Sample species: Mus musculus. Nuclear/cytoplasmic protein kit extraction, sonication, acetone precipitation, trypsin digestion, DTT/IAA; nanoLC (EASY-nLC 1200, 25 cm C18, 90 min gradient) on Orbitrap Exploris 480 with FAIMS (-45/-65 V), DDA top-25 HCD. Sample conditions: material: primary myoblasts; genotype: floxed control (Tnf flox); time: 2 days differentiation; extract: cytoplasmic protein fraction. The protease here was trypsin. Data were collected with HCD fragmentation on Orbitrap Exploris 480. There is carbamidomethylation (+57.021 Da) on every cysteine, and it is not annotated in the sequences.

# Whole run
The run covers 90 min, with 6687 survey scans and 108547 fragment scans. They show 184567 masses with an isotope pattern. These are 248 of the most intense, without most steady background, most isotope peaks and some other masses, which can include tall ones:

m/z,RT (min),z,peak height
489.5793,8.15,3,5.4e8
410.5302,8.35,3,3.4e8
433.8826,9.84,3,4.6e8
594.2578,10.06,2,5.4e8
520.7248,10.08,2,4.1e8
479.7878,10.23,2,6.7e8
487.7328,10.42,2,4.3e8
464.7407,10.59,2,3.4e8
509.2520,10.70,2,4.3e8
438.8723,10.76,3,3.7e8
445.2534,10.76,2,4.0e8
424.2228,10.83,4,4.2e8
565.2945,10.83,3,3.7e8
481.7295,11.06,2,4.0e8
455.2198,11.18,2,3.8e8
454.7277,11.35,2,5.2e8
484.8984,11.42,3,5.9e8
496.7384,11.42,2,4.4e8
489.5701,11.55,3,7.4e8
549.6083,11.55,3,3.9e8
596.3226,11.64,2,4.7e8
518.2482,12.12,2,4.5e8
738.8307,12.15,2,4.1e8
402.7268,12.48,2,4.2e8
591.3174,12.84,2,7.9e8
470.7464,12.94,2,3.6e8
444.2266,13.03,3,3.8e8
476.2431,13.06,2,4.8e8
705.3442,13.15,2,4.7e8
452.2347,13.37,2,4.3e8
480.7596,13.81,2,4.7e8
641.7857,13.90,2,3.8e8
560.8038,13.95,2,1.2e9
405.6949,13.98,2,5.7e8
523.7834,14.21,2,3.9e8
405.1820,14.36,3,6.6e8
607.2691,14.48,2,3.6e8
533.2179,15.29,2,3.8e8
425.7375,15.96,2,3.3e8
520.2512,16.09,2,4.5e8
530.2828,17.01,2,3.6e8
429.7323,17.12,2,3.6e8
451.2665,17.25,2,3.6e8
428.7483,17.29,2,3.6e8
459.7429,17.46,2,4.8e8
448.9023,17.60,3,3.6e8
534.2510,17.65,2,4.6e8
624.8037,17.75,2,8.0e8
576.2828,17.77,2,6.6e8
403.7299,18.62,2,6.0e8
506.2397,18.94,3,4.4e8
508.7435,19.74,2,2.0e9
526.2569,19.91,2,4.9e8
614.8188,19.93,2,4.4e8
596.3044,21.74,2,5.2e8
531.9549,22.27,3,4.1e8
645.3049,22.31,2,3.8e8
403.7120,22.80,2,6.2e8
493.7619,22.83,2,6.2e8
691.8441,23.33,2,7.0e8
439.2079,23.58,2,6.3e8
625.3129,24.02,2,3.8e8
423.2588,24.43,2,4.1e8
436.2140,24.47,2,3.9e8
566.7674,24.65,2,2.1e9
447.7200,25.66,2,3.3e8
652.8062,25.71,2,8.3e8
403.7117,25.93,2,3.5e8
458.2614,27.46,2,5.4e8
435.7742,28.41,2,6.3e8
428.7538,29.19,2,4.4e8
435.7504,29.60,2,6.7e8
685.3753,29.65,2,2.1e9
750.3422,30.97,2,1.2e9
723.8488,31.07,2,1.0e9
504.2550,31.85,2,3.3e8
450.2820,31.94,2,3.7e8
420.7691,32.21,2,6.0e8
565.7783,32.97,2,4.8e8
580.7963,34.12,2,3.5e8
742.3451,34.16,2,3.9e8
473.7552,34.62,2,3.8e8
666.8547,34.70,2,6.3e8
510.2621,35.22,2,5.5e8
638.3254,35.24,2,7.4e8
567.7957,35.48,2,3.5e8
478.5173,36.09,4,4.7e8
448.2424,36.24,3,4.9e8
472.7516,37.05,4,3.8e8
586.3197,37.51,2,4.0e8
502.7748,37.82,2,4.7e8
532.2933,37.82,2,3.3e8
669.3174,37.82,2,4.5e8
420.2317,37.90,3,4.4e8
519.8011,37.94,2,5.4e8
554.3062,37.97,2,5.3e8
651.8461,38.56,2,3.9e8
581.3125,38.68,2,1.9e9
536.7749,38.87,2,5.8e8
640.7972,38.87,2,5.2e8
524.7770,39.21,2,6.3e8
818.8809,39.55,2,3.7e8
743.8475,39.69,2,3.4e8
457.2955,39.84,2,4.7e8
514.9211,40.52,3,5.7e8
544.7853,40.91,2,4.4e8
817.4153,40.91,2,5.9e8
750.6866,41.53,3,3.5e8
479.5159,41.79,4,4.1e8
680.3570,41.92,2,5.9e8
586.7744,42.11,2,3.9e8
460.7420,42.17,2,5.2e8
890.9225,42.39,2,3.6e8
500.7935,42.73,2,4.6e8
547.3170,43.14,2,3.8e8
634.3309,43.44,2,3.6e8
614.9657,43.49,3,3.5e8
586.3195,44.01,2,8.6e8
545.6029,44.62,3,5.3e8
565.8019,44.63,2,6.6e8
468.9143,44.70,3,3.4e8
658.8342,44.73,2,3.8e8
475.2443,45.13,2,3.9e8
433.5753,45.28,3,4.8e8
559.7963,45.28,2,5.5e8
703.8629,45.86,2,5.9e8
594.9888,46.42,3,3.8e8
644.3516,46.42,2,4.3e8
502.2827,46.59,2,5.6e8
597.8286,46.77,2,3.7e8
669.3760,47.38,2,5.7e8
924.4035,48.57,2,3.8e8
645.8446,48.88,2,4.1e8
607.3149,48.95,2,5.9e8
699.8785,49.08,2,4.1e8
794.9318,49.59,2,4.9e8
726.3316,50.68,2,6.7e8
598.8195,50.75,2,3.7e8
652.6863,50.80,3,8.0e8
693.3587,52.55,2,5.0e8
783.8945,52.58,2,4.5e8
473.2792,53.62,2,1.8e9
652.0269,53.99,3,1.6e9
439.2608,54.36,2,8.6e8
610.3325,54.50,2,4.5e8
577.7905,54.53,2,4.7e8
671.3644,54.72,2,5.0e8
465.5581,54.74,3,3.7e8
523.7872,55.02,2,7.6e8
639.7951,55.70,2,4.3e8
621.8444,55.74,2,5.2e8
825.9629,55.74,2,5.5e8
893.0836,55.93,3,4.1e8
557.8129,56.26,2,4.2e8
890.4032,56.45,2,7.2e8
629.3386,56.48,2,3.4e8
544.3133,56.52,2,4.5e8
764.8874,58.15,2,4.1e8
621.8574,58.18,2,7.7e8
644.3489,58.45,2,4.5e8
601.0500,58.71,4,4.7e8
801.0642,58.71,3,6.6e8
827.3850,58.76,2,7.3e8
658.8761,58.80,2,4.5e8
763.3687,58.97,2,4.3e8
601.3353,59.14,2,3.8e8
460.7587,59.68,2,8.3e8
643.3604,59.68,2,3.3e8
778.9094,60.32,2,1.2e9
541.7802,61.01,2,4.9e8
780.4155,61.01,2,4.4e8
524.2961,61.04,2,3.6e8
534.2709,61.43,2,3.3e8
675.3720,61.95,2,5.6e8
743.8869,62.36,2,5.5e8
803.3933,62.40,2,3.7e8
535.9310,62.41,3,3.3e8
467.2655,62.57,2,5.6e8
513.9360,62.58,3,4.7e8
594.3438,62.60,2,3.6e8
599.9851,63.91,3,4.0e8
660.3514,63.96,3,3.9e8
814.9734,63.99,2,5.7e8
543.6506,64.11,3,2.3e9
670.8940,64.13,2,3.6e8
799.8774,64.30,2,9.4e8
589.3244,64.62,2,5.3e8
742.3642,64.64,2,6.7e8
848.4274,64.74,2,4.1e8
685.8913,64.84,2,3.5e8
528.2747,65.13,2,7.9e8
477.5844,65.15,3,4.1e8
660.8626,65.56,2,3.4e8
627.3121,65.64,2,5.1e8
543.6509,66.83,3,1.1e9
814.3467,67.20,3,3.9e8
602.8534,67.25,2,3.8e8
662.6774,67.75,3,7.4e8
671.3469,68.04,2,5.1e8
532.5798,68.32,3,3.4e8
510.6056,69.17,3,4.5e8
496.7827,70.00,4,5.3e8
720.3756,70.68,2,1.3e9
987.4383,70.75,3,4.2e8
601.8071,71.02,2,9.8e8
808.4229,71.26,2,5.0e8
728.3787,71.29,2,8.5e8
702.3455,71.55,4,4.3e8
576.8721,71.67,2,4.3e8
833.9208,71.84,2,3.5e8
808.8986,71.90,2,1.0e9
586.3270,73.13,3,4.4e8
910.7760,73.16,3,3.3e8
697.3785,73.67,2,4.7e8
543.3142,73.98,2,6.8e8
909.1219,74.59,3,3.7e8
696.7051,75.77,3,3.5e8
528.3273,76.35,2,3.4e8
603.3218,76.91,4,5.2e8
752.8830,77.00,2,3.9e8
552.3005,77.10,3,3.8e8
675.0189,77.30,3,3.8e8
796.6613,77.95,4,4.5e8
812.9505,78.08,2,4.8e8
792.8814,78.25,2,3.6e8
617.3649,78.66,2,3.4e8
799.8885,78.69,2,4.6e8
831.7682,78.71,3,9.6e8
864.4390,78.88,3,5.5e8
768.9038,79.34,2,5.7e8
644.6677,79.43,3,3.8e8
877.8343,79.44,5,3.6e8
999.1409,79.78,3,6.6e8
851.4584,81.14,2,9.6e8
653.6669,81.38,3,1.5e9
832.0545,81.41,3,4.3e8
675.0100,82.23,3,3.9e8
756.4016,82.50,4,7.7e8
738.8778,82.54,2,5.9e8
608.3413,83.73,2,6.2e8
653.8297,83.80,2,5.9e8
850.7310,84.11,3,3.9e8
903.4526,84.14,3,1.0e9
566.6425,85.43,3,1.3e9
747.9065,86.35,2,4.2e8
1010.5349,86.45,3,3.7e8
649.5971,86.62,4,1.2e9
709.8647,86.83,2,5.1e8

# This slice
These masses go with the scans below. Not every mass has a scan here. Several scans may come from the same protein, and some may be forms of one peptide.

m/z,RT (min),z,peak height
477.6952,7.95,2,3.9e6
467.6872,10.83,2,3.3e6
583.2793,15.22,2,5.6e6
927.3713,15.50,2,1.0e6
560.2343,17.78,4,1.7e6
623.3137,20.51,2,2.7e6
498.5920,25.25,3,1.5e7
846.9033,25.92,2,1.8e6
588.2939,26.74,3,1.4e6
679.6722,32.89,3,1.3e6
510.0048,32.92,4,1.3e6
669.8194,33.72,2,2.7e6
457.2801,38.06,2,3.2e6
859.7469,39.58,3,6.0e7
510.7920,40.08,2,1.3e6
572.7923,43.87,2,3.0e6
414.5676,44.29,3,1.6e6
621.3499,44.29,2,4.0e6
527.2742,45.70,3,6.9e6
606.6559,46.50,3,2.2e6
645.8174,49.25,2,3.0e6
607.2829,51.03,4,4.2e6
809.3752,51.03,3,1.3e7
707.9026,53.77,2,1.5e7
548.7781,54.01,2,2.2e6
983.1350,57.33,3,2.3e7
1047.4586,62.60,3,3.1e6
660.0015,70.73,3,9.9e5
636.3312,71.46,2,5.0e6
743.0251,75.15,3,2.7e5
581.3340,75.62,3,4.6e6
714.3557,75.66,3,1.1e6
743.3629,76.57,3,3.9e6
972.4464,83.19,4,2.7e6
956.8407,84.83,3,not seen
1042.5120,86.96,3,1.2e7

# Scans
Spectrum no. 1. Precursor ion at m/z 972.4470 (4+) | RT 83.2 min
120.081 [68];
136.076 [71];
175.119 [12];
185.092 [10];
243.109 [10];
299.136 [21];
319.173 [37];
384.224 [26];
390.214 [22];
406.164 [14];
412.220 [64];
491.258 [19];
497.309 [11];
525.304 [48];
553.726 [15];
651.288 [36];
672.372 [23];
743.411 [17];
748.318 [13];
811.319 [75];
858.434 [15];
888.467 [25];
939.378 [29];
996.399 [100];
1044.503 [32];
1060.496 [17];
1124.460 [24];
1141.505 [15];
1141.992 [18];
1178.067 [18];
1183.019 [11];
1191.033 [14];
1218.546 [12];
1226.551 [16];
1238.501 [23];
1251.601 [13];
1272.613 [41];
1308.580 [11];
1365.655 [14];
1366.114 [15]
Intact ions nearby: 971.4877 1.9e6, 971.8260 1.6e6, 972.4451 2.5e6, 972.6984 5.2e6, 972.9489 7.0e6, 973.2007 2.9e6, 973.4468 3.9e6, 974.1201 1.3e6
Ions assigned: y(1) = 175.12, y(3) = 319.17, y(4) = 390.21, y(5) = 491.26, y(6) = 651.29, y(7) = 811.32, y(7)^2 = 406.16, y(8) = 939.38, y(9) = 996.40, y(10) = 1124.46, y(11) = 1238.50, y(20)^2 = 1141.51, y(21)^2 = 1191.03, y(22)^2 = 1226.55, b(2) = 185.09, b(3) = 299.14, b(4) = 412.22, b(5) = 525.30, b(6) = 672.37, b(7) = 743.41, b(8) = 858.43, b(10) = 1044.50, b(12) = 1272.61, b(22)^2 = 1178.07, b(23)^2 = 1251.60, y(10)-H2O^2 = 553.73, a(4) = 384.22, a(5) = 497.31, int(NQ) = 243.11, imm(F) = 120.08, imm(Y) = 136.08
ID: SPNIIFADADLDYAVEQAHQGVFFNQGQCCTAGSR, 98%

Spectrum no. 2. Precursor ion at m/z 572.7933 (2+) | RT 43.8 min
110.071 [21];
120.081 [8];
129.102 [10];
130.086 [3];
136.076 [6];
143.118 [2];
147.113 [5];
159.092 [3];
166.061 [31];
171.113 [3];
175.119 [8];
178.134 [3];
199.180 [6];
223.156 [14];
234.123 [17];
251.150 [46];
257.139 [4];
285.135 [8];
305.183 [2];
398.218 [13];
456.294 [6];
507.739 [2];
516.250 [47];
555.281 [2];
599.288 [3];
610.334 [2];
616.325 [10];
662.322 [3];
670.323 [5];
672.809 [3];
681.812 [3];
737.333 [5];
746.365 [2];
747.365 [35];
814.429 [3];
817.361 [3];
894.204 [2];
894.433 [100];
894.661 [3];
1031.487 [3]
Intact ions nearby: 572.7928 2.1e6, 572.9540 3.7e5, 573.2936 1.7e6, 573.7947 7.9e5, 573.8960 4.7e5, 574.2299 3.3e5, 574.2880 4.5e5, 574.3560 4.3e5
Ions assigned: y(1) = 175.12, y(4) = 456.29, y(5) = 616.33, y(6) = 747.37, y(7) = 894.43, y(8) = 1031.49, y(8)^2 = 516.25, b(2) = 251.15, b(3) = 398.22, y(8)-NH3^2 = 507.74, a(2) = 223.16, int(HF-CO) = 257.14, int(HF) = 285.14, imm(H) = 110.07, imm(F) = 120.08
ID: IHFMCPLAR, 99%

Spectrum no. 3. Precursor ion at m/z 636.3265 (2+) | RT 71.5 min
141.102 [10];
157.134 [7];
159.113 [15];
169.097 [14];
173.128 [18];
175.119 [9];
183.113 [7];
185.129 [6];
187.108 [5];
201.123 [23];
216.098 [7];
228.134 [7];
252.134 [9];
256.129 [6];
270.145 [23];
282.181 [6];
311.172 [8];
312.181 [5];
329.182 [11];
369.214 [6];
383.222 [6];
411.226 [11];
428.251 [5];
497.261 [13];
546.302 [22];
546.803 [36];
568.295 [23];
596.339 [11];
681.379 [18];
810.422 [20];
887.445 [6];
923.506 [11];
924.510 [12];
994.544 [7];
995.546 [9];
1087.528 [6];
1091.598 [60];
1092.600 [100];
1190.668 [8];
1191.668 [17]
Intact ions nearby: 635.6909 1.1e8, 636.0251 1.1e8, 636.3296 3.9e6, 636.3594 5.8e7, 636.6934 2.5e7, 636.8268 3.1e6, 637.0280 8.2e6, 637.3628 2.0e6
Ions assigned: y(1) = 175.12, y(7) = 887.45, y(9) = 1087.53, b(2) = 185.13, a(2) = 157.13
ID: ALAEYMTVFAR, 90%
Apparently also in the isolation window: ISSVQSIVPALEIANAHR (3+), giving b(2) = 201.12, y(4) = 497.26, y(5) = 568.30, y(6) = 681.38, y(7) = 810.42, y(8) = 923.51, y(9) = 994.54, y(10) = 1091.60, y(11) = 1190.67

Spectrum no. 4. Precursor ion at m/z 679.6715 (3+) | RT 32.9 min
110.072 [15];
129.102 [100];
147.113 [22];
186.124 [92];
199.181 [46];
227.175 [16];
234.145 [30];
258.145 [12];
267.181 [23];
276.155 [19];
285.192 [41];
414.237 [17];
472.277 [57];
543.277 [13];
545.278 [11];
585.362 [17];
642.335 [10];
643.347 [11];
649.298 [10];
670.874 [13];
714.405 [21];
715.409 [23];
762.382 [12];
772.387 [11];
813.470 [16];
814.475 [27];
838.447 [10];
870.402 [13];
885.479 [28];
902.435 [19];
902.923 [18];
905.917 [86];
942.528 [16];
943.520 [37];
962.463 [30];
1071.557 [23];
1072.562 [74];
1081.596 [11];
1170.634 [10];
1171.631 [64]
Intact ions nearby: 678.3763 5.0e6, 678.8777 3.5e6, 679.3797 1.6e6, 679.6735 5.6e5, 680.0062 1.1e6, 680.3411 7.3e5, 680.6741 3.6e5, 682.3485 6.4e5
Ions assigned: y(1) = 147.11, y(2) = 234.15, y(5) = 649.30, y(6) = 762.38, y(14)^2 = 870.40, y(15)^2 = 905.92, y(16)^2 = 962.46, b(2) = 227.18, b(8) = 838.45, b(10)^2 = 545.28, b(15)^2 = 902.44, y(1)-H2O = 129.10, a(2) = 199.18, imm(H) = 110.07
ID: ILAGDRPDNHWLHYDSK, 99%
Apparently also in the isolation window: GKVEEVELPVEK (2+), giving b(2) = 186.12, y(2) = 276.16, b(3) = 285.19, b(4) = 414.24, y(4) = 472.28, b(5) = 543.28, y(5) = 585.36, y(6) = 714.41, y(7) = 813.47, y(9) = 1071.56, y(10) = 1170.63

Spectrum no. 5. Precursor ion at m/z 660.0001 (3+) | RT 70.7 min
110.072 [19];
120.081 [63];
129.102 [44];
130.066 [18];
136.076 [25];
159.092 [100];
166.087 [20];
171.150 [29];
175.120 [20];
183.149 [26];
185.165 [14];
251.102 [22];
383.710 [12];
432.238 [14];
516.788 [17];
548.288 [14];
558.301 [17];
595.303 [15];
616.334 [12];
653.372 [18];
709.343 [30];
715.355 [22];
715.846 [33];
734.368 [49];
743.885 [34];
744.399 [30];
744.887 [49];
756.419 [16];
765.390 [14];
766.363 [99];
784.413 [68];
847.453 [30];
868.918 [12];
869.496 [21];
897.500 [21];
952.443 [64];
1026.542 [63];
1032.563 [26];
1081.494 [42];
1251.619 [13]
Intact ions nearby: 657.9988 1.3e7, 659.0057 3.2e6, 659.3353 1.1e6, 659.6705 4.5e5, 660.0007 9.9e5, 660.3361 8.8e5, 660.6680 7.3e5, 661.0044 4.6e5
Ions assigned: y(1) = 175.12, y(3) = 432.24, y(4) = 595.30, y(5) = 709.34, y(6) = 766.36, y(7) = 952.44, y(8) = 1081.49, y(14)^2 = 868.92, b(6) = 653.37, b(7) = 784.41, b(8) = 897.50, b(9) = 1026.54, b(7)-H2O^2 = 383.71, b(11)-H2O = 1251.62, a(7) = 756.42, imm(Y) = 136.08, imm(W) = 159.09
ID: QLRPGTMIEWGNYWAR, 99%

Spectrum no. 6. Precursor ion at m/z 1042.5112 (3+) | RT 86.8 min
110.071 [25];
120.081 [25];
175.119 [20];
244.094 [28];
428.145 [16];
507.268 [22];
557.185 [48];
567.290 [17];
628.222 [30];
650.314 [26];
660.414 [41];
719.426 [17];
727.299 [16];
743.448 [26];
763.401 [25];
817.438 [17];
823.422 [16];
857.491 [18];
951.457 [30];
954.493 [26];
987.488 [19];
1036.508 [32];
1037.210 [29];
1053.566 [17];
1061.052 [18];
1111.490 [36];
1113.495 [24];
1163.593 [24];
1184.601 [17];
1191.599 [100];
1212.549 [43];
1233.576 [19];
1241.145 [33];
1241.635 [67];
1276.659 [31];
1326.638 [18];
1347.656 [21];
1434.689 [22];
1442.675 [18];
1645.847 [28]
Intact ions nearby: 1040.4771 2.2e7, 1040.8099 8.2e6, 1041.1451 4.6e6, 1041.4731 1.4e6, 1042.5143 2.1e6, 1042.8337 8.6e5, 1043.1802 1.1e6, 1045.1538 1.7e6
Ions assigned: y(4) = 567.29, y(6) = 817.44, y(7) = 954.49, y(8) = 1053.57, y(9) = 1184.60, y(10) = 1347.66, y(13) = 1645.85, y(13)^2 = 823.42, y(16)^2 = 987.49, y(17)^2 = 1061.05, y(20)^2 = 1191.60, y(21)^2 = 1241.15, y(22)^2 = 1276.66, b(2) = 244.09, b(4)-NH3 = 428.15, b(5)-NH3 = 557.19, b(6)-NH3 = 628.22, b(7)-NH3 = 727.30, prec-H2O^3 = 1036.51, int(LYMV) = 507.27, imm(H) = 110.07, imm(F) = 120.08
ID: QDSNEAVGGFFSQIGQLYMVHHLWAYK, 90%

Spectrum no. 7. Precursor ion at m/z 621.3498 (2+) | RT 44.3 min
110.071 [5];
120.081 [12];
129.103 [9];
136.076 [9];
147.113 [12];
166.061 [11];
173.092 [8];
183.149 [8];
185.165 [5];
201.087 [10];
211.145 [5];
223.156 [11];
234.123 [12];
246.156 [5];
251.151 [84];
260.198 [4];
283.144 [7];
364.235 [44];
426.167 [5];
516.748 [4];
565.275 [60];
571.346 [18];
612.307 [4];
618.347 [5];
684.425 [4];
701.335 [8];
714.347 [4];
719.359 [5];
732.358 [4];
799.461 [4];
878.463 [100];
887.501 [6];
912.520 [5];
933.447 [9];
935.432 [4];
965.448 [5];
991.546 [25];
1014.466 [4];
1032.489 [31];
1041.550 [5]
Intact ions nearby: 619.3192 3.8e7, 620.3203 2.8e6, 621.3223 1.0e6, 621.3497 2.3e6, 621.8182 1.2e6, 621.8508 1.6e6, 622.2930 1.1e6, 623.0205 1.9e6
Ions assigned: y(1) = 147.11, y(2) = 260.20, y(6) = 618.35, y(8) = 878.46, y(9) = 991.55, b(2) = 251.15, b(3) = 364.24, y(1)-H2O = 129.10, a(2) = 223.16, int(IP-CO) = 183.15, int(IP) = 211.15, imm(H) = 110.07, imm(Y) = 136.08
ID: LHIPYAGETLK, 99%

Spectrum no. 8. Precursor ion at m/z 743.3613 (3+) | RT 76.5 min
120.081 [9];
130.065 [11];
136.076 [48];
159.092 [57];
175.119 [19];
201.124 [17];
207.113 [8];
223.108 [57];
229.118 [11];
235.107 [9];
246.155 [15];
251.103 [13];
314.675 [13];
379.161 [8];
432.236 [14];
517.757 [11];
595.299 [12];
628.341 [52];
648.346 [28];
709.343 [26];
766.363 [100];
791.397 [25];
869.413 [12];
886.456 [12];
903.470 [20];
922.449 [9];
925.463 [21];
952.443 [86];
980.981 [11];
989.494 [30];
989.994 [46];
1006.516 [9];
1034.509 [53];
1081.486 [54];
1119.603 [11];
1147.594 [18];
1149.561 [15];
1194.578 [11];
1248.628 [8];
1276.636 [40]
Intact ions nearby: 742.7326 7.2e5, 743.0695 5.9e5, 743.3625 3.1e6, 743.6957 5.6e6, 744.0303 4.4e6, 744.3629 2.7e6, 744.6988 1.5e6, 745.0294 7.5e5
Against scan 5, this peptide measures about 250.08 Da heavier. The peaks in common include that scan's y(1), y(3), y(4), y(5), y(6), y(7) and y(8). Shifted by that mass: that scan's b(6) to 903.47 (b(8) here), b(7) to 1034.51 (b(9) here), b(8) to 1147.59 (b(10) here), b(9) to 1276.64 (b(11) here).
Ions assigned: y(1) = 175.12, y(2) = 246.16, y(3) = 432.24, y(4) = 595.30, y(5) = 709.34, y(6) = 766.36, y(7) = 952.44, y(8) = 1081.49, y(9) = 1194.58, y(15)^2 = 925.46, y(16)^2 = 989.49, b(2) = 251.10, b(3) = 379.16, b(5) = 648.35, b(8) = 903.47, b(9) = 1034.51, b(9)^2 = 517.76, b(10) = 1147.59, b(11) = 1276.64, y(16)-NH3^2 = 980.98, a(2) = 223.11, a(9) = 1006.52, a(10) = 1119.60, imm(Y) = 136.08, imm(W) = 159.09, y(16)^2 13C = 989.99
ID: SYQLRPGTMIEWGNYWAR, 99%

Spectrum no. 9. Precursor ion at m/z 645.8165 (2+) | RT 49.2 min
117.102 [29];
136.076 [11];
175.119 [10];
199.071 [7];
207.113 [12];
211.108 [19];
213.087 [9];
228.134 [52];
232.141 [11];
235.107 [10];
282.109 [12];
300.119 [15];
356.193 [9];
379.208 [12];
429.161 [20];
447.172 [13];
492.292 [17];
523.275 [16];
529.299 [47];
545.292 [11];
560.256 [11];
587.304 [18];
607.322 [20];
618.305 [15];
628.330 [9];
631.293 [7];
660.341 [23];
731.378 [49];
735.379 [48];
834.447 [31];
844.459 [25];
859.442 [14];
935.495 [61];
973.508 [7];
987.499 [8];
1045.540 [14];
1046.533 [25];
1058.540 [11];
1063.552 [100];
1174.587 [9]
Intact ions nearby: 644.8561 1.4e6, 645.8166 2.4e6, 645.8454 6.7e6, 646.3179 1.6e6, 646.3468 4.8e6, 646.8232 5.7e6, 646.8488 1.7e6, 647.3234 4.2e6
Ions assigned: y(5) = 529.30, y(6) = 660.34, y(7) = 731.38, y(8) = 844.46, y(9) = 973.51, b(4) = 447.17, b(5) = 560.26, b(6) = 631.29, b(2)-H2O = 213.09, b(3)-H2O = 300.12, b(4)-H2O = 429.16
ID: [Acetyl]-TSSEIAMPGEVK, 90%
Apparently also in the isolation window: VQQTVQDLFGR (2+), giving y(1) = 175.12, b(2) = 228.13, y(2) = 232.14, b(3) = 356.19, y(3) = 379.21, y(4) = 492.29, y(5) = 607.32, y(6) = 735.38, y(7) = 834.45, y(8) = 935.50, y(9) = 1063.55

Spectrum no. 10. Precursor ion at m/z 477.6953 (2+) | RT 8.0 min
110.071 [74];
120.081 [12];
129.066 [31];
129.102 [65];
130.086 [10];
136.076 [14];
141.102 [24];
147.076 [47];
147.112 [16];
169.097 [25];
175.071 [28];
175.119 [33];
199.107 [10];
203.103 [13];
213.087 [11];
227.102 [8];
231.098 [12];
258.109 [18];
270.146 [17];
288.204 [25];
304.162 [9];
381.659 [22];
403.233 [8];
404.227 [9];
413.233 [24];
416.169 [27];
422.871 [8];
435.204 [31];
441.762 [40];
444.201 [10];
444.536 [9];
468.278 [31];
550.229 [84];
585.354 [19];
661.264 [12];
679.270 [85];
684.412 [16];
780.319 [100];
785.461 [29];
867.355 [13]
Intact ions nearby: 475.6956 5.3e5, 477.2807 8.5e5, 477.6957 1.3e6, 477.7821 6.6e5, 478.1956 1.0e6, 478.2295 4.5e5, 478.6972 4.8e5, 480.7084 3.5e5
Ions assigned: y(1) = 175.12, y(2) = 304.16, y(3) = 435.20, y(4) = 550.23, y(5) = 679.27, y(6) = 780.32, y(7) = 867.36, b(2) = 175.07, y(5)-H2O = 661.26, y(6)-H2O^2 = 381.66, b(3)-H2O = 258.11, a(2) = 147.08, int(TE-CO) = 203.10, int(TE-H2O) = 213.09, int(TE) = 231.10
ID: SSTEDMER, 99%

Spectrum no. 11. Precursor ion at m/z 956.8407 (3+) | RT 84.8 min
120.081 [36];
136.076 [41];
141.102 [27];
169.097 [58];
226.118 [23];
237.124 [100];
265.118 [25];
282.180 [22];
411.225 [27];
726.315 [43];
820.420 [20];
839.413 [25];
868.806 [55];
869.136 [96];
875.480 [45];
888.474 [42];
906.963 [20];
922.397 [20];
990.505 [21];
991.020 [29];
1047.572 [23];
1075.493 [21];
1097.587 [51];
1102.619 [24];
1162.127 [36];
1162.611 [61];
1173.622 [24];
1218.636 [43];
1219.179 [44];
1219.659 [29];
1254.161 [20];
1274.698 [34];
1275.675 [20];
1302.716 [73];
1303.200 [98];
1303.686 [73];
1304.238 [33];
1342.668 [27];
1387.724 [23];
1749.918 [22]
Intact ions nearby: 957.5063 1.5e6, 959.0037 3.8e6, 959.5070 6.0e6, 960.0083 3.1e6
Ions assigned: y(8) = 888.47, y(10) = 1102.62, y(11) = 1173.62, y(12) = 1274.70, y(16) = 1749.92, y(16)^2 = 875.48, y(20)^2 = 1097.59, y(21)^2 = 1162.13, y(22)^2 = 1218.64, y(23)^2 = 1254.16, y(24)^2 = 1302.72, b(2) = 265.12, b(9) = 990.51, b(18)^2 = 991.02, b(15)-H2O^2 = 839.41, b(24)-NH3^2 = 1303.69, a(2) = 237.12, int(PA-CO) = 141.10, int(PA) = 169.10, int(PAL) = 282.18, int(PALE) = 411.23, imm(Y) = 136.08
ID: TYPALETLTEPHQLTATLNCVIGVAR, 90%

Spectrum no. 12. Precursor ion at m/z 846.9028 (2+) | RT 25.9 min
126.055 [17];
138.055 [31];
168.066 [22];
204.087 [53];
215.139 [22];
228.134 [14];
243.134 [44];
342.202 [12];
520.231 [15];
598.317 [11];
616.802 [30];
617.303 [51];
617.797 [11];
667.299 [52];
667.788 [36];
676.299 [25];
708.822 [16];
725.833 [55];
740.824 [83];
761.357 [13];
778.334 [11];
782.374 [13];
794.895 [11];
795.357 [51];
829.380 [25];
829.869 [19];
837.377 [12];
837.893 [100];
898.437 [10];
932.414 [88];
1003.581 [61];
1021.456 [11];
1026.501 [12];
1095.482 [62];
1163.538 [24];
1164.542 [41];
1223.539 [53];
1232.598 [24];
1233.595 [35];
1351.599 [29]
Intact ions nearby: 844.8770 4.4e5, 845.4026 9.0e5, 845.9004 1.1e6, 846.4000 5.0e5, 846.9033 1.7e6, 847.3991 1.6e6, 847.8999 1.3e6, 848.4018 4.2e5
Ions assigned: y(4) = 520.23, y(5) = 667.30, y(6) = 795.36, y(7) = 932.41, y(8) = 1095.48, y(9) = 1223.54, y(10) = 1351.60, y(10)^2 = 676.30, y(11)^2 = 725.83, y(12)^2 = 782.37, b(2) = 243.13, b(3) = 342.20, b(5) = 598.32, b(7) = 898.44, b(8) = 1026.50, y(6)-NH3 = 778.33, y(10)-NH3^2 = 667.79, a(2) = 215.14, prec-H2O^2 = 837.89, int(VQ) = 228.13
ID: ELVQQYHQFQCGR, 99%

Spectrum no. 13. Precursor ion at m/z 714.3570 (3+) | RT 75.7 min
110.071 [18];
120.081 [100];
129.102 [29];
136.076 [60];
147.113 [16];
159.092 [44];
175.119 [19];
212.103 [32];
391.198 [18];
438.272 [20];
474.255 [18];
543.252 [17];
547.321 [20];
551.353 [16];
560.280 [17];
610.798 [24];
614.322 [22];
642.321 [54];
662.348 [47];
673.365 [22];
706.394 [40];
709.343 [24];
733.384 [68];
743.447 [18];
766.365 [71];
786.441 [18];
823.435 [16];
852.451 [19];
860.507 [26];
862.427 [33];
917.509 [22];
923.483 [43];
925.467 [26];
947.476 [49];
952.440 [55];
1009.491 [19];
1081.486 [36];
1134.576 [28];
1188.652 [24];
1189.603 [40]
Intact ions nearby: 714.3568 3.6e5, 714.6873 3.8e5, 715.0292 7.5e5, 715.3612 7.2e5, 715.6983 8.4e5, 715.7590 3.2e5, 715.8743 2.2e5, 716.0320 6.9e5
Relative to scan 8, the neutral mass is about 87.01 Da lighter. Shared peaks include scan 8's y(1), y(5), y(6), y(7), y(8) and y(15)^2. Shifted by that mass: scan 8's b(9) to 947.48 (b(8) here), b(11) to 1189.60 (b(10) here).
Ions assigned: y(1) = 175.12, y(5) = 709.34, y(6) = 766.37, y(7) = 952.44, y(8) = 1081.49, y(15)^2 = 925.47, b(8) = 947.48, b(10) = 1189.60, imm(Y) = 136.08, imm(W) = 159.09
ID: YQLRPGTMIEWGNYWAR, 90%

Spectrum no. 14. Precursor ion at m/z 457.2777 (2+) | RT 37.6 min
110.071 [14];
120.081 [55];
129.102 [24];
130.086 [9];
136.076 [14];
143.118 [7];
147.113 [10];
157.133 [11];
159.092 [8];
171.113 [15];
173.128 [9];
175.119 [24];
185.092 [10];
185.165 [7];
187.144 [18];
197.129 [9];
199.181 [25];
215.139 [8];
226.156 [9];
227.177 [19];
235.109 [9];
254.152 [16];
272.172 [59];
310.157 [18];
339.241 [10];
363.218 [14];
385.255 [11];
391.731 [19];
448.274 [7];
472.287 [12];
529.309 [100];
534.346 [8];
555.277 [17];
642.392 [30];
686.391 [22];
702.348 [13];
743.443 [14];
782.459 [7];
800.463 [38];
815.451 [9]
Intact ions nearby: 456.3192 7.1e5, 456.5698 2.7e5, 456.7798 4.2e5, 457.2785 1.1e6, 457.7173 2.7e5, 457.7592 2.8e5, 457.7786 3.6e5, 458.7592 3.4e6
Ions assigned: y(1) = 175.12, y(3) = 385.26, y(4) = 472.29, y(5) = 529.31, y(6) = 642.39, y(7) = 743.44, y(8) = 800.46, b(2) = 171.11, y(7)-H2O^2 = 363.22, y(8)-H2O = 782.46, y(8)-H2O^2 = 391.73, b(3)-H2O = 254.15, a(2) = 143.12, prec-H2O^2 = 448.27, int(SP) = 185.09, int(TL-CO) = 187.14, int(TL-H2O) = 197.13, int(TL) = 215.14
ID: LGTLGSPLR, 99%

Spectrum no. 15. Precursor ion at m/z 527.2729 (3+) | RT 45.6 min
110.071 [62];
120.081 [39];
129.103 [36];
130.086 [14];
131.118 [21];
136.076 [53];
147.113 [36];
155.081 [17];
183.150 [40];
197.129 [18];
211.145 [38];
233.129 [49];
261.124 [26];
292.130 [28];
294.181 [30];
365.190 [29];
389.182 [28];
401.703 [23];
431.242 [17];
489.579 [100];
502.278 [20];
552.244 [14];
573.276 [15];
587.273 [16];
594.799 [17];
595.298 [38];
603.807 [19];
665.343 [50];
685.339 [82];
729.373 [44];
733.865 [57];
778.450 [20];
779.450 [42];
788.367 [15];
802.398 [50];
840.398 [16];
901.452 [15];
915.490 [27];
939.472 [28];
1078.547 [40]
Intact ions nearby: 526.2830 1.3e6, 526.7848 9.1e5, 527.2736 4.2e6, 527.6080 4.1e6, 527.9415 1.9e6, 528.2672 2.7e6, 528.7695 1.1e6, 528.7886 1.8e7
Ions assigned: y(1) = 147.11, y(2) = 294.18, y(3) = 431.24, y(4) = 502.28, y(5) = 665.34, y(6) = 802.40, y(6)^2 = 401.70, y(9)^2 = 603.81, y(10)^2 = 685.34, y(11)^2 = 733.87, y(11)^3 = 489.58, b(2) = 211.15, b(8) = 1078.55, y(1)-H2O = 129.10, y(1)-NH3 = 130.09, y(9)-NH3^2 = 595.30, a(2) = 183.15, int(PY-CO) = 233.13, int(PY) = 261.12, int(YQ) = 292.13, int(PYQ) = 389.18, int(PYQY) = 552.24, imm(H) = 110.07, imm(F) = 120.08, imm(Y) = 136.08
ID: LPYQYLHYAHFK, 99%

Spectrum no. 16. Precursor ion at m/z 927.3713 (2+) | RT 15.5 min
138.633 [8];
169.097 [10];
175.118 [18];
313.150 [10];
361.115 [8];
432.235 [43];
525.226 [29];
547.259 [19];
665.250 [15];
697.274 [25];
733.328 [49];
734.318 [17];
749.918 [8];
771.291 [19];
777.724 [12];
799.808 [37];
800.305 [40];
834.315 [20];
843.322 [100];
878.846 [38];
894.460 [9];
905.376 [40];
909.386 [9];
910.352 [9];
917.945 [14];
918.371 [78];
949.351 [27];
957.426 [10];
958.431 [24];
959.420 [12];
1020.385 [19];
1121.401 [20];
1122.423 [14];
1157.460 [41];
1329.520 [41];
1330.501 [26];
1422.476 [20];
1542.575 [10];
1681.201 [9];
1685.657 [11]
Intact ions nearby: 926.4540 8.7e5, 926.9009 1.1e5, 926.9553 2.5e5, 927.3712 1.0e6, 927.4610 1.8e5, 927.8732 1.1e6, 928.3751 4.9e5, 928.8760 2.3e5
Ions assigned: y(1) = 175.12, y(3) = 432.24, y(4) = 547.26, y(6) = 733.33, y(8) = 905.38, y(9) = 1020.39, y(10) = 1157.46, y(12) = 1329.52, y(12)^2 = 665.25, y(14)^2 = 771.29, y(15)^2 = 799.81, y(16) = 1685.66, y(16)^2 = 843.32, y(17)^2 = 878.85, b(2) = 169.10, b(4) = 313.15, b(6) = 525.23, b(8) = 697.27, b(10) = 949.35, b(12) = 1121.40, b(15) = 1422.48, y(16)-H2O^2 = 834.32, prec-H2O^2 = 918.37, y(15)^2 13C = 800.31
ID: PASGPDGDHDGDGEDWAR, 99%

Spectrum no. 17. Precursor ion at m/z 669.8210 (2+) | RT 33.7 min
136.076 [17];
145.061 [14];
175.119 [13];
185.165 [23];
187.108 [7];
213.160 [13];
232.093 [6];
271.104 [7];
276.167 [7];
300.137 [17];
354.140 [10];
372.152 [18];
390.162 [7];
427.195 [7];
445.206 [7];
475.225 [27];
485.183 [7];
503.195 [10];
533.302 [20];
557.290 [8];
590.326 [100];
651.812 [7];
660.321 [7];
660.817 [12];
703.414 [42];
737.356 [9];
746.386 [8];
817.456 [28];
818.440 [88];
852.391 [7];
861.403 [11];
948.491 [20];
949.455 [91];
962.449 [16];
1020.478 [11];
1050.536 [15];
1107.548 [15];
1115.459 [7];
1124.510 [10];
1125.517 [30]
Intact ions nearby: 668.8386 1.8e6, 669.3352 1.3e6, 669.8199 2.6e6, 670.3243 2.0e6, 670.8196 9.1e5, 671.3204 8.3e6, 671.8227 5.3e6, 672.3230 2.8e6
Ions assigned: y(1) = 175.12, y(2) = 276.17, y(5) = 533.30, y(6) = 590.33, y(7) = 703.41, y(8) = 818.44, y(10) = 1050.54, y(11) = 1107.55, b(2) = 145.06, b(3) = 232.09, b(5) = 390.16, b(4)-H2O = 271.10, b(5)-H2O = 372.15, b(6)-H2O = 503.20, prec-H2O^2 = 660.82
ID: SGSGTMN[Deamidated]LGGSLTR, 99%

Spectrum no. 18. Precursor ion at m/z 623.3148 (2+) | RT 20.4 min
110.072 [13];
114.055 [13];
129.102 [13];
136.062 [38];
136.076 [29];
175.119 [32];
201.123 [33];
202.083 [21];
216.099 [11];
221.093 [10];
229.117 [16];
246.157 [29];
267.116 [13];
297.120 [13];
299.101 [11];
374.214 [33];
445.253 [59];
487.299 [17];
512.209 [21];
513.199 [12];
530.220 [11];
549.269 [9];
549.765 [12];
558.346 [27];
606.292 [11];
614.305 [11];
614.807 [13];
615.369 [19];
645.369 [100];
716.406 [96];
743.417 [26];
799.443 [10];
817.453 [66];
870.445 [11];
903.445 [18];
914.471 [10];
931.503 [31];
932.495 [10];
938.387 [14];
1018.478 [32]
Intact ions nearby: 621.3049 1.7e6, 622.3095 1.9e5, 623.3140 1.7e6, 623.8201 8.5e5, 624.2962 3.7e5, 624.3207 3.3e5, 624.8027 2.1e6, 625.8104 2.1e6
Ions assigned: y(1) = 175.12, y(2) = 246.16, y(3) = 374.21, y(4) = 445.25, y(6) = 645.37, y(7) = 716.41, y(8) = 817.45, y(9) = 931.50, b(1) = 114.06, b(5) = 530.22, y(8)-H2O = 799.44, y(9)-NH3 = 914.47, b(3)-H2O = 297.12, b(5)-H2O = 512.21, b(5)-NH3 = 513.20, prec-H2O^2 = 614.31, prec-NH3^2 = 614.81, int(SI) = 201.12, int(SN) = 202.08, int(NT) = 216.10
ID: [Acetyl]-ASNNTASIAQAR, 99%
Apparently also in the isolation window: DLDCQQLQAR (2+), giving b(2) = 229.12, y(4) = 487.30, y(6) = 743.42, y(7) = 903.45, y(8) = 1018.48

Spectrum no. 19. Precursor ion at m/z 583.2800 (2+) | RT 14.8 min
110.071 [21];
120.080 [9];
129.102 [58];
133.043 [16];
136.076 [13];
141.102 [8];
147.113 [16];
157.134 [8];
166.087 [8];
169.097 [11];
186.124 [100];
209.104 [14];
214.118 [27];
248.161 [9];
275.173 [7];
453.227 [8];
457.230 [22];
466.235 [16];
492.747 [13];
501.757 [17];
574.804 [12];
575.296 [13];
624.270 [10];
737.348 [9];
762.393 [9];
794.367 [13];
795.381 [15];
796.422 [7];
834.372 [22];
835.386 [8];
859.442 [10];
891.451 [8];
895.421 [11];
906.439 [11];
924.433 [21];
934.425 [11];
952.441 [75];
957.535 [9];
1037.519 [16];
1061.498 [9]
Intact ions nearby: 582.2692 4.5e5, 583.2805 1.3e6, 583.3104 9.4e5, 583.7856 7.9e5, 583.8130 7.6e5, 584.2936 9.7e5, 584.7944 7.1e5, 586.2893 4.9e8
Ions assigned: y(1) = 147.11, y(2) = 248.16, y(5) = 624.27, y(6) = 737.35, y(7) = 794.37, y(8) = 895.42, y(9) = 952.44, b(2) = 214.12, y(1)-H2O = 129.10, y(9)-H2O = 934.43, a(2) = 186.12, imm(C(cam)) = 133.04
ID: NVGTGLCTDTK, 99%

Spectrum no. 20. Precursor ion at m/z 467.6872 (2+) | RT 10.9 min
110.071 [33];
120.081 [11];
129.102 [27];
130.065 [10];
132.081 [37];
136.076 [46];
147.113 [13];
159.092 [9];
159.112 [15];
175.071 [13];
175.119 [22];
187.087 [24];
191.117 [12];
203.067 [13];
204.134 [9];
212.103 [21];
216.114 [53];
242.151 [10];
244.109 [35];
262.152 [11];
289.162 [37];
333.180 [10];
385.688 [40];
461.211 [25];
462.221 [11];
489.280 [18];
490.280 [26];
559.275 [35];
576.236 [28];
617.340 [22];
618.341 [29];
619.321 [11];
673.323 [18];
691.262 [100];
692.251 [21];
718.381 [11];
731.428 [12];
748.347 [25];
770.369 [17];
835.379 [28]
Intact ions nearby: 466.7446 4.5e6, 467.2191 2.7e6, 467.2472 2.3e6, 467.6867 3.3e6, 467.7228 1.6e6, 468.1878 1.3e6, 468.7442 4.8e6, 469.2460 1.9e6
Ions assigned: y(1) = 175.12, y(2) = 289.16, y(4) = 461.21, y(5) = 576.24, y(6) = 691.26, b(2) = 244.11, a(2) = 216.11, imm(W) = 159.09
ID: GWDDGDNR, 99%

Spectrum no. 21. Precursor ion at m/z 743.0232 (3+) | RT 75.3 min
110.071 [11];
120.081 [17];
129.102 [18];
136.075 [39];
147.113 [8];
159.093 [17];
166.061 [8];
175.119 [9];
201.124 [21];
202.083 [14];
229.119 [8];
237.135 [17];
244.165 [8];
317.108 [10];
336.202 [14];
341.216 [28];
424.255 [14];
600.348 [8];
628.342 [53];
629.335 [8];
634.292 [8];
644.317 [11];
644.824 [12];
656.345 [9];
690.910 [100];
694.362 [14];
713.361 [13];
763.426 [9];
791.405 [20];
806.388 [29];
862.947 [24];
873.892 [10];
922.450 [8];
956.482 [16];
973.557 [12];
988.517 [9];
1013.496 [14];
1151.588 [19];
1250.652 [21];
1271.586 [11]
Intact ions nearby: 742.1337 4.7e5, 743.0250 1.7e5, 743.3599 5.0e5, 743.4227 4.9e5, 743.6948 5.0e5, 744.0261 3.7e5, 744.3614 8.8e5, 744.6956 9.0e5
Ions assigned: y(1) = 147.11, y(2) = 244.17, y(3) = 341.22, y(12)^2 = 713.36, y(13)^2 = 806.39, y(14)^2 = 862.95, y(16)^2 = 1013.50, b(2) = 202.08, b(3) = 317.11, y(1)-H2O = 129.10, imm(W) = 159.09
ID: NSDWIWDWSSRPENIPPK, 90%

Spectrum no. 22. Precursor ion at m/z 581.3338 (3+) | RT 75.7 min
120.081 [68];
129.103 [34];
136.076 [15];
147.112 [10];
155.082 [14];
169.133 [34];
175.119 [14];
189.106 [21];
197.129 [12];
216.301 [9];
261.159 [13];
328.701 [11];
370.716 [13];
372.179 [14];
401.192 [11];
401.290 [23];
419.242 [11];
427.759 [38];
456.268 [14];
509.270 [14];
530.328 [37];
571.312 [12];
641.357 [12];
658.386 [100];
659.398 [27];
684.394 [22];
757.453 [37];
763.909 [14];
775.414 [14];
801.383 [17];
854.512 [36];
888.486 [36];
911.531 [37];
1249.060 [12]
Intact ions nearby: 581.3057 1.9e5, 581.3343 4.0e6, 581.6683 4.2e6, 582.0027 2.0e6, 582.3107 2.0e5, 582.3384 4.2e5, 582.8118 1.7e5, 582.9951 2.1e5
Ions assigned: y(1) = 175.12, y(3) = 401.29, y(4) = 530.33, y(5) = 658.39, y(6) = 757.45, y(7) = 854.51, y(7)^2 = 427.76, y(8) = 911.53, y(8)^2 = 456.27, b(5) = 571.31, b(6) = 684.39, b(8) = 888.49, y(5)-NH3 = 641.36, y(6)-NH3^2 = 370.72, y(7)-NH3^2 = 419.24, int(GP) = 155.08, int(PV-CO) = 169.13, int(PV) = 197.13, int(IF) = 261.16, int(EEI) = 372.18, imm(F) = 120.08
ID: IAKEEIFGPVQEILR, 99%

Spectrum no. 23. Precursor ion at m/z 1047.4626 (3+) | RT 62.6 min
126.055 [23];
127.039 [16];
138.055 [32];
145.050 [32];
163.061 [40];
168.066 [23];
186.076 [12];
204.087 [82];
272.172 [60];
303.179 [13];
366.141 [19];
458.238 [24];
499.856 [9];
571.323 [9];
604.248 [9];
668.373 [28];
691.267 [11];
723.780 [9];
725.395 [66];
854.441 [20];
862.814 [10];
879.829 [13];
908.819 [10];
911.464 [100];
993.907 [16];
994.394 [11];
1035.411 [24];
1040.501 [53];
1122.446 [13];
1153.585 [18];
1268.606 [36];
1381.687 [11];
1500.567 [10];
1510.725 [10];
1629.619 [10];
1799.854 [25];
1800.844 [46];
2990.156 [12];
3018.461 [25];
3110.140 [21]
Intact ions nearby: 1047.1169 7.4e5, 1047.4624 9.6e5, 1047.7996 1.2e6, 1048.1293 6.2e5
Ions assigned: y(2) = 272.17, y(4) = 458.24, y(5) = 571.32, y(6) = 668.37, y(7) = 725.40, y(8) = 854.44, y(9) = 911.46, y(10) = 1040.50, y(11) = 1153.59, y(12) = 1268.61, y(13) = 1381.69, y(14) = 1510.73, b(5) = 604.25, b(6) = 691.27, b(10) = 1035.41, b(11) = 1122.45, b(15) = 1500.57, b(16) = 1629.62, b(17)^2 = 879.83, b(19)^2 = 993.91
ID: SEHSYSESGASGSSFEELDLEGEGPLGEPR picked at isotope +1, 99%

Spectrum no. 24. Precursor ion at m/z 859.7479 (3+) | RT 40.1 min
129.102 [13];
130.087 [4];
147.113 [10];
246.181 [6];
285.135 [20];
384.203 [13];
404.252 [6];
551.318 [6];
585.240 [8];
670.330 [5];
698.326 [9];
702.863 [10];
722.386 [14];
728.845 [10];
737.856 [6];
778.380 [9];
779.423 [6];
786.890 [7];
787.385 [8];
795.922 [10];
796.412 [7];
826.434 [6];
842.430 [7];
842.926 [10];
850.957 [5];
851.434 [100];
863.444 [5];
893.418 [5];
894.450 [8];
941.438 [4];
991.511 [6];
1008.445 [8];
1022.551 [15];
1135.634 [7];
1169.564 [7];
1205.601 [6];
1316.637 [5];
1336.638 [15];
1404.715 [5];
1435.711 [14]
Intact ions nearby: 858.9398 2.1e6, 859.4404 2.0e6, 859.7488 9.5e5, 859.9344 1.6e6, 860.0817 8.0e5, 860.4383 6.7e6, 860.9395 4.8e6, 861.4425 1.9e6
Ions assigned: -
ID: unknown
Several fragments fit a peptide of similar m/z: EFGGGHIKDEVFGTVK (2+), giving y(1) = 147.11, y(2) = 246.18, y(4) = 404.25, y(5) = 551.32, b(6) = 585.24, b(7) = 698.33, y(8) = 894.45, y(9) = 1022.55, y(10) = 1135.63, b(11) = 1169.56

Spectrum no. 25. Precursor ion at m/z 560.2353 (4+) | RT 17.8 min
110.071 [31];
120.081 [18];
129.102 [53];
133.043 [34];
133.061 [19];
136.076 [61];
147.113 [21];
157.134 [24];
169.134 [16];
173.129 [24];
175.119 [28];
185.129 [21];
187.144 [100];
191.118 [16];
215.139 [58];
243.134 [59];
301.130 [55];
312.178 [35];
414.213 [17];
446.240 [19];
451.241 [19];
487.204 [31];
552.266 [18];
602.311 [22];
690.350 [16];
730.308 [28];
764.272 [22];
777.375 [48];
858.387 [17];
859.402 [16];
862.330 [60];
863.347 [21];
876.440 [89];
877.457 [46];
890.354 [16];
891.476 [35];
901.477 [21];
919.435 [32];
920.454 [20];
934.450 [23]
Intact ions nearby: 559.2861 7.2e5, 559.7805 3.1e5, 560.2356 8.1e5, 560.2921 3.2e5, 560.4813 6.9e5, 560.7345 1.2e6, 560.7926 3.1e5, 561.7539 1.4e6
Ions assigned: y(1) = 175.12, y(2) = 312.18, y(6) = 730.31, y(7) = 890.35, y(13)^2 = 764.27, y(15)^2 = 862.33, b(2) = 215.14, a(2) = 187.14, int(LYH) = 414.21, imm(H) = 110.07, imm(C(cam)) = 133.04, imm(Y) = 136.08
ID: TLYHPVSGSCMDCSESDHR, 90%

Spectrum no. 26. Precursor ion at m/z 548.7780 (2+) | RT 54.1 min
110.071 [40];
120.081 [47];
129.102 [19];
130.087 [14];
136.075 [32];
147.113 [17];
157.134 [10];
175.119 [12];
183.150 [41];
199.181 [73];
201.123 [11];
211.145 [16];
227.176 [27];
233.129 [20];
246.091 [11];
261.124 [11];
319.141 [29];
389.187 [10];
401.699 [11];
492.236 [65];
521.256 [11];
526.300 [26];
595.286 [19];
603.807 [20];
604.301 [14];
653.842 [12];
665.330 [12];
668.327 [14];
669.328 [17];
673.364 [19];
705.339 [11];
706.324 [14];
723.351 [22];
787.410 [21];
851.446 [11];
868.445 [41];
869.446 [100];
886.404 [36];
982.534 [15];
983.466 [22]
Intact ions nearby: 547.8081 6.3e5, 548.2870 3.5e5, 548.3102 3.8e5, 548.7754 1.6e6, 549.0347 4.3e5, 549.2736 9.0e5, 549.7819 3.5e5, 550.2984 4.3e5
Relative to scan 15, the neutral mass is about 483.26 Da lighter. Shared peaks include that scan's b(2). Moved by the same mass, divided by the ion's charge: that scan's y(6) to 319.14 (y(2) here), y(11)^2 to 492.24 (y(7)^2 here).
Ions assigned: y(2) = 319.14, y(4) = 595.29, y(5) = 723.35, y(6) = 886.40, y(7) = 983.47, y(7)^2 = 492.24, b(2) = 211.15, b(5) = 665.33, y(5)-NH3 = 706.32, a(2) = 183.15, imm(H) = 110.07, imm(Y) = 136.08
ID: LPYQYLHY, 99%

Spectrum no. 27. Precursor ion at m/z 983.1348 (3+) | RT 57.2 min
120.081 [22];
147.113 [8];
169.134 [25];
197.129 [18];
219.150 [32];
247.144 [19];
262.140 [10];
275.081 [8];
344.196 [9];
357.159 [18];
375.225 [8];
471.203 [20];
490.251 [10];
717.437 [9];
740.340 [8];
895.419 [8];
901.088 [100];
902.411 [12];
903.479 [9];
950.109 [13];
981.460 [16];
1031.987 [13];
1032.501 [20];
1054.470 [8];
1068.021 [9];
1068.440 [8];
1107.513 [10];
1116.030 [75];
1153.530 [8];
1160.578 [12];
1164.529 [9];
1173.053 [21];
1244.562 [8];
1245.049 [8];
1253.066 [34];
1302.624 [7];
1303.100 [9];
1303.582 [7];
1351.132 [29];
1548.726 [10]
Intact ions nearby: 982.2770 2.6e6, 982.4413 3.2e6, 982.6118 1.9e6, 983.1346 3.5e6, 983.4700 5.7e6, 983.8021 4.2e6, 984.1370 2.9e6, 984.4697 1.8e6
Ions assigned: y(1) = 147.11, y(2) = 262.14, y(3) = 375.23, y(4) = 490.25, y(8) = 903.48, y(10) = 1160.58, y(13) = 1548.73, y(17)^2 = 981.46, y(18)^2 = 1031.99, y(20)^2 = 1116.03, y(21)^2 = 1173.05, y(22)^2 = 1253.07, y(24)^2 = 1351.13, y(24)^3 = 901.09, y(25)^3 = 950.11, b(2) = 247.14, b(3) = 344.20, y(20)-NH3^2 = 1107.51, y(21)-NH3^2 = 1164.53, y(22)-NH3^2 = 1244.56, a(2) = 219.15, int(PV-CO) = 169.13, int(PV) = 197.13, int(CN) = 275.08, int(PVC) = 357.16, int(PVCN) = 471.20, imm(F) = 120.08
ID: VFPVCNPATGEQVCEVQEADKVDIDK, 99%

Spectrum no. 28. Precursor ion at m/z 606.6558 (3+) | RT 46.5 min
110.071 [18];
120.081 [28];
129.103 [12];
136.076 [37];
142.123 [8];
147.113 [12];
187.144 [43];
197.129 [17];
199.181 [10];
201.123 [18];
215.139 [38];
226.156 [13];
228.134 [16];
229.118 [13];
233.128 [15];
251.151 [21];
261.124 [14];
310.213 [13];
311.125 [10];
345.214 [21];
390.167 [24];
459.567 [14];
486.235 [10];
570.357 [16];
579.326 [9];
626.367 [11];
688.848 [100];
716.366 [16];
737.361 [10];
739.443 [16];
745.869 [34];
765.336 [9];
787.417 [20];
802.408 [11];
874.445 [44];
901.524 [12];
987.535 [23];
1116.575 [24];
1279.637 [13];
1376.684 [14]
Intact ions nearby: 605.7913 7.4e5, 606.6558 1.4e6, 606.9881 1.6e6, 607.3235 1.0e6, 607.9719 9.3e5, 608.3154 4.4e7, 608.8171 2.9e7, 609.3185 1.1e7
Ions assigned: y(1) = 147.11, y(3) = 345.21, y(5) = 570.36, y(7) = 787.42, y(8) = 874.45, y(9) = 987.54, y(10) = 1116.58, y(11) = 1279.64, y(12) = 1376.68, y(12)^2 = 688.85, y(13)^2 = 745.87, y(14)^2 = 802.41, b(2) = 215.14, y(1)-H2O = 129.10, b(2)-H2O = 197.13, b(3)-H2O = 310.21, a(2) = 187.14, int(IS) = 201.12, int(PK) = 226.16, int(IN) = 228.13, int(PY-CO) = 233.13, int(PY) = 261.12, int(PYE) = 390.17, imm(Y) = 136.08
ID: LTINPYEISGCPKPTK, 99%

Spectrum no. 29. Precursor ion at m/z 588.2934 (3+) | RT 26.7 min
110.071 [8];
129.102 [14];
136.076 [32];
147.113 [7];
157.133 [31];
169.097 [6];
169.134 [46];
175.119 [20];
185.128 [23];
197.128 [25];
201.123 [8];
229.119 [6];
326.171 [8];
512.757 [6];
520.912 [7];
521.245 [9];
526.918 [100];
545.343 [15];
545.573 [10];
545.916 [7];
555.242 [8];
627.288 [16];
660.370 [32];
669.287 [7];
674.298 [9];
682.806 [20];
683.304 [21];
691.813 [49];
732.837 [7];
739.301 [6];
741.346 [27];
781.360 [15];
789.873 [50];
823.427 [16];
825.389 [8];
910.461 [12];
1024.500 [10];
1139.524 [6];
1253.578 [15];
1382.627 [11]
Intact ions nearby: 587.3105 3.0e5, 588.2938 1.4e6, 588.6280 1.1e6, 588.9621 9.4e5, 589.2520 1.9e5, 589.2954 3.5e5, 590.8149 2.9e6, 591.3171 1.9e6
Ions assigned: y(1) = 175.12, y(4) = 545.34, y(5) = 660.37, y(6) = 823.43, y(7) = 910.46, y(8) = 1024.50, y(8)^2 = 512.76, y(9) = 1139.52, y(10) = 1253.58, y(10)^2 = 627.29, y(11) = 1382.63, y(11)^2 = 691.81, y(12)^2 = 741.35, y(13)^2 = 789.87, y(13)^3 = 526.92, y(14)^2 = 825.39, b(2) = 185.13, y(11)-H2O^2 = 682.81, y(11)-NH3^2 = 683.30, y(12)-NH3^2 = 732.84, y(13)-NH3^2 = 781.36, a(2) = 157.13, int(AP) = 169.10, int(PV-CO) = 169.13, int(PV) = 197.13, int(VE-CO) = 201.12, int(VE) = 229.12, int(PVE) = 326.17, int(PVEND) = 555.24, int(PVENDN) = 669.29, imm(Y) = 136.08
ID: IAPVENDNSYDELKR, 99%

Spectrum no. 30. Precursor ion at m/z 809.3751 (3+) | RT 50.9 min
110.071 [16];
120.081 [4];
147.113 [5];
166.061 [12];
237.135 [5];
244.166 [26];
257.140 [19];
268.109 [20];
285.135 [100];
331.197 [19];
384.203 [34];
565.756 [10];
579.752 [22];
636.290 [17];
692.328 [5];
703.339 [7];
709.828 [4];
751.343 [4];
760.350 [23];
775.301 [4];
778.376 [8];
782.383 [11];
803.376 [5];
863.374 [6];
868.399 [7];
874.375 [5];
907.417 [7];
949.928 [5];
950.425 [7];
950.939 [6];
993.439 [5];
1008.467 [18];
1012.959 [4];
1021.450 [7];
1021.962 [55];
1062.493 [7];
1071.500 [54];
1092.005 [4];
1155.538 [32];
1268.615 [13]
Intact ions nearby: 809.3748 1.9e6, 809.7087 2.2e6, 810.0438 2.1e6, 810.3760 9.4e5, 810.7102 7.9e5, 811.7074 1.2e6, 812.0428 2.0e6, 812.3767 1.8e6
Ions assigned: y(1) = 147.11, y(2) = 244.17, y(3) = 331.20, y(7) = 778.38, y(8) = 907.42, y(9) = 1008.47, y(10) = 1155.54, y(11) = 1268.62, y(12)^2 = 703.34, y(14)^2 = 782.38, y(17)^2 = 949.93, y(18)^2 = 993.44, y(19)^2 = 1021.96, y(20)^2 = 1071.50, b(2) = 285.14, b(3) = 384.20, b(8) = 863.37, b(10) = 1021.45, b(11)^2 = 579.75, b(12)^2 = 636.29, b(13)^2 = 709.83, b(14)^2 = 760.35, b(16)^2 = 868.40, y(19)-H2O^2 = 1012.96, y(20)-H2O^2 = 1062.49, b(14)-H2O^2 = 751.34, a(2) = 257.14, prec-H2O^3 = 803.38, int(HV) = 237.14, imm(H) = 110.07, imm(F) = 120.08, y(17)^2 13C = 950.43
ID: FHVGSYGDTGHLFTESCSISPK, 99%

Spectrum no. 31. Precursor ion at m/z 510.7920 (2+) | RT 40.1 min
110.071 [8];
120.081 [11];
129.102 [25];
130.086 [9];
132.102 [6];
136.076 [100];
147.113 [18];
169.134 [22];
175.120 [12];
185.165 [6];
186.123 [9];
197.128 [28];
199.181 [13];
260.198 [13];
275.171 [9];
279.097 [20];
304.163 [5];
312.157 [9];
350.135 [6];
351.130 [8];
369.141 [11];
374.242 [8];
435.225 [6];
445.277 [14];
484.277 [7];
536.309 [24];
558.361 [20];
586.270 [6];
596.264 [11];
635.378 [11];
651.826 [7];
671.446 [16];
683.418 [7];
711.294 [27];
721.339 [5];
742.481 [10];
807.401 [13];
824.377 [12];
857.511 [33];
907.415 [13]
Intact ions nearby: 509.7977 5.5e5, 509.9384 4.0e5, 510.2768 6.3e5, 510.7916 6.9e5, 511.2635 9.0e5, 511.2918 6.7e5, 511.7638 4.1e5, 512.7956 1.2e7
Ions assigned: y(1) = 147.11, y(2) = 275.17, y(3) = 374.24, y(4) = 445.28, y(5) = 558.36, y(6) = 671.45, y(7) = 742.48, y(8) = 857.51, b(2) = 279.10, b(3) = 350.14, y(1)-H2O = 129.10, y(1)-NH3 = 130.09, imm(Y) = 136.08
ID: YN[Deamidated]ALLAVQK, 99%

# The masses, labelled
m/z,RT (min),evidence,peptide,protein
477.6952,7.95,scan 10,SSTEDMER,P3h4
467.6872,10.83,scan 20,GWDDGDNR,Tex264
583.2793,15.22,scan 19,NVGTGLCTDTK,Galnt10
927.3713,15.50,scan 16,PASGPDGDHDGDGEDWAR,P3h4
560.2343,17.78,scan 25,TLYHPVSGSCMDCSESDHR,Galnt10
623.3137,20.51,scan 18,[Acetyl]-ASNNTASIAQAR,Gng2
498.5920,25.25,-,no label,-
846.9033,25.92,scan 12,ELVQQYHQFQCGR,Babam2
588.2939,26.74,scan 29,IAPVENDNSYDELKR,Psme4
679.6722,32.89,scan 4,ILAGDRPDNHWLHYDSK,Psme4
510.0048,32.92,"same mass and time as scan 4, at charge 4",ILAGDRPDNHWLHYDSK,Psme4
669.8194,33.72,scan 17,SGSGTMN[Deamidated]LGGSLTR,Capzb
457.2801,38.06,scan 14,LGTLGSPLR,Galnt10
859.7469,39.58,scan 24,no label,-
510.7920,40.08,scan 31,YN[Deamidated]ALLAVQK,Atp6v1h
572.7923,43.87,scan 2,IHFMCPLAR,Tex264
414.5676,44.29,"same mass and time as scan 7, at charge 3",LHIPYAGETLK,Babam2
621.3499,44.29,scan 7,LHIPYAGETLK,Babam2
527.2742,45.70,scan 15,LPYQYLHYAHFK,P3h4
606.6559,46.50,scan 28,LTINPYEISGCPKPTK,Psme4
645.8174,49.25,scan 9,[Acetyl]-TSSEIAMPGEVK,Aldh1a2
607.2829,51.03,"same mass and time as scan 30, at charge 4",FHVGSYGDTGHLFTESCSISPK,Tex264
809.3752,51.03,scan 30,FHVGSYGDTGHLFTESCSISPK,Tex264
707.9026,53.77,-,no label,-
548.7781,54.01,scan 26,LPYQYLHY,P3h4
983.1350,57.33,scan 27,VFPVCNPATGEQVCEVQEADKVDIDK,Aldh1a2
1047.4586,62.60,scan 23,SEHSYSESGASGSSFEELDLEGEGPLGEPR picked at isotope +1,Tex264
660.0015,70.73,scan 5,QLRPGTMIEWGNYWAR,Nipsnap2
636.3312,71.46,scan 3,ALAEYMTVFAR,P3h4
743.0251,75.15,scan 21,NSDWIWDWSSRPENIPPK,Bnip3
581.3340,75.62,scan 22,IAKEEIFGPVQEILR,Aldh1a2
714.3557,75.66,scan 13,YQLRPGTMIEWGNYWAR,Nipsnap2
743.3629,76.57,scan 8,SYQLRPGTMIEWGNYWAR,Nipsnap2
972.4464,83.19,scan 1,SPNIIFADADLDYAVEQAHQGVFFNQGQCCTAGSR,Aldh1a2
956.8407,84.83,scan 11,TYPALETLTEPHQLTATLNCVIGVAR,Psme4
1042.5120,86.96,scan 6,QDSNEAVGGFFSQIGQLYMVHHLWAYK,a variant or close relative of Nipsnap2

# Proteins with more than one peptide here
- Scans 1, 9, 22 and 27: 4 peptides of Retinal dehydrogenase 2 (Aldh1a2, Q62148). These scans cover residues 2-13, 54-79, 291-325 and 413-427 of its 518 residues.
- Scans 2, 20, 23 and 30: 4 peptides of Testis-expressed protein 264 homolog (Tex264, E9Q137). These scans cover residues 52-73, 178-186 and 250-287 of its 309 residues.
- Scans 3, 10, 15, 16 and 26: 5 peptides of Endoplasmic reticulum protein SC65 (P3h4, Q8K2B0). These scans cover residues 90-107, 149-160 and 228-246 of its 443 residues.
- Scans 4, 11, 28 and 29: 4 peptides of Proteasome activator complex subunit 4 (Psme4, Q5SSW2). These scans cover residues 440-465, 1222-1254 and 1606-1620 of its 1843 residues.
- Scans 5, 6, 8 and 13: 4 peptides of Protein NipSnap homolog 2 (Nipsnap2, O55126) or of its close relatives.
- Scans 7 and 12: 2 peptides of BRISC and BRCA1-A complex member 2 (Babam2, Q8K3W0). These scans cover residues 58-68 and 119-131 of its 383 residues.
- Scans 14, 19 and 25: 3 peptides of Polypeptide N-acetylgalactosaminyltransferase 10 (Galnt10, Q6P9S7). These scans cover residues 465-484 and 554-572 of its 603 residues.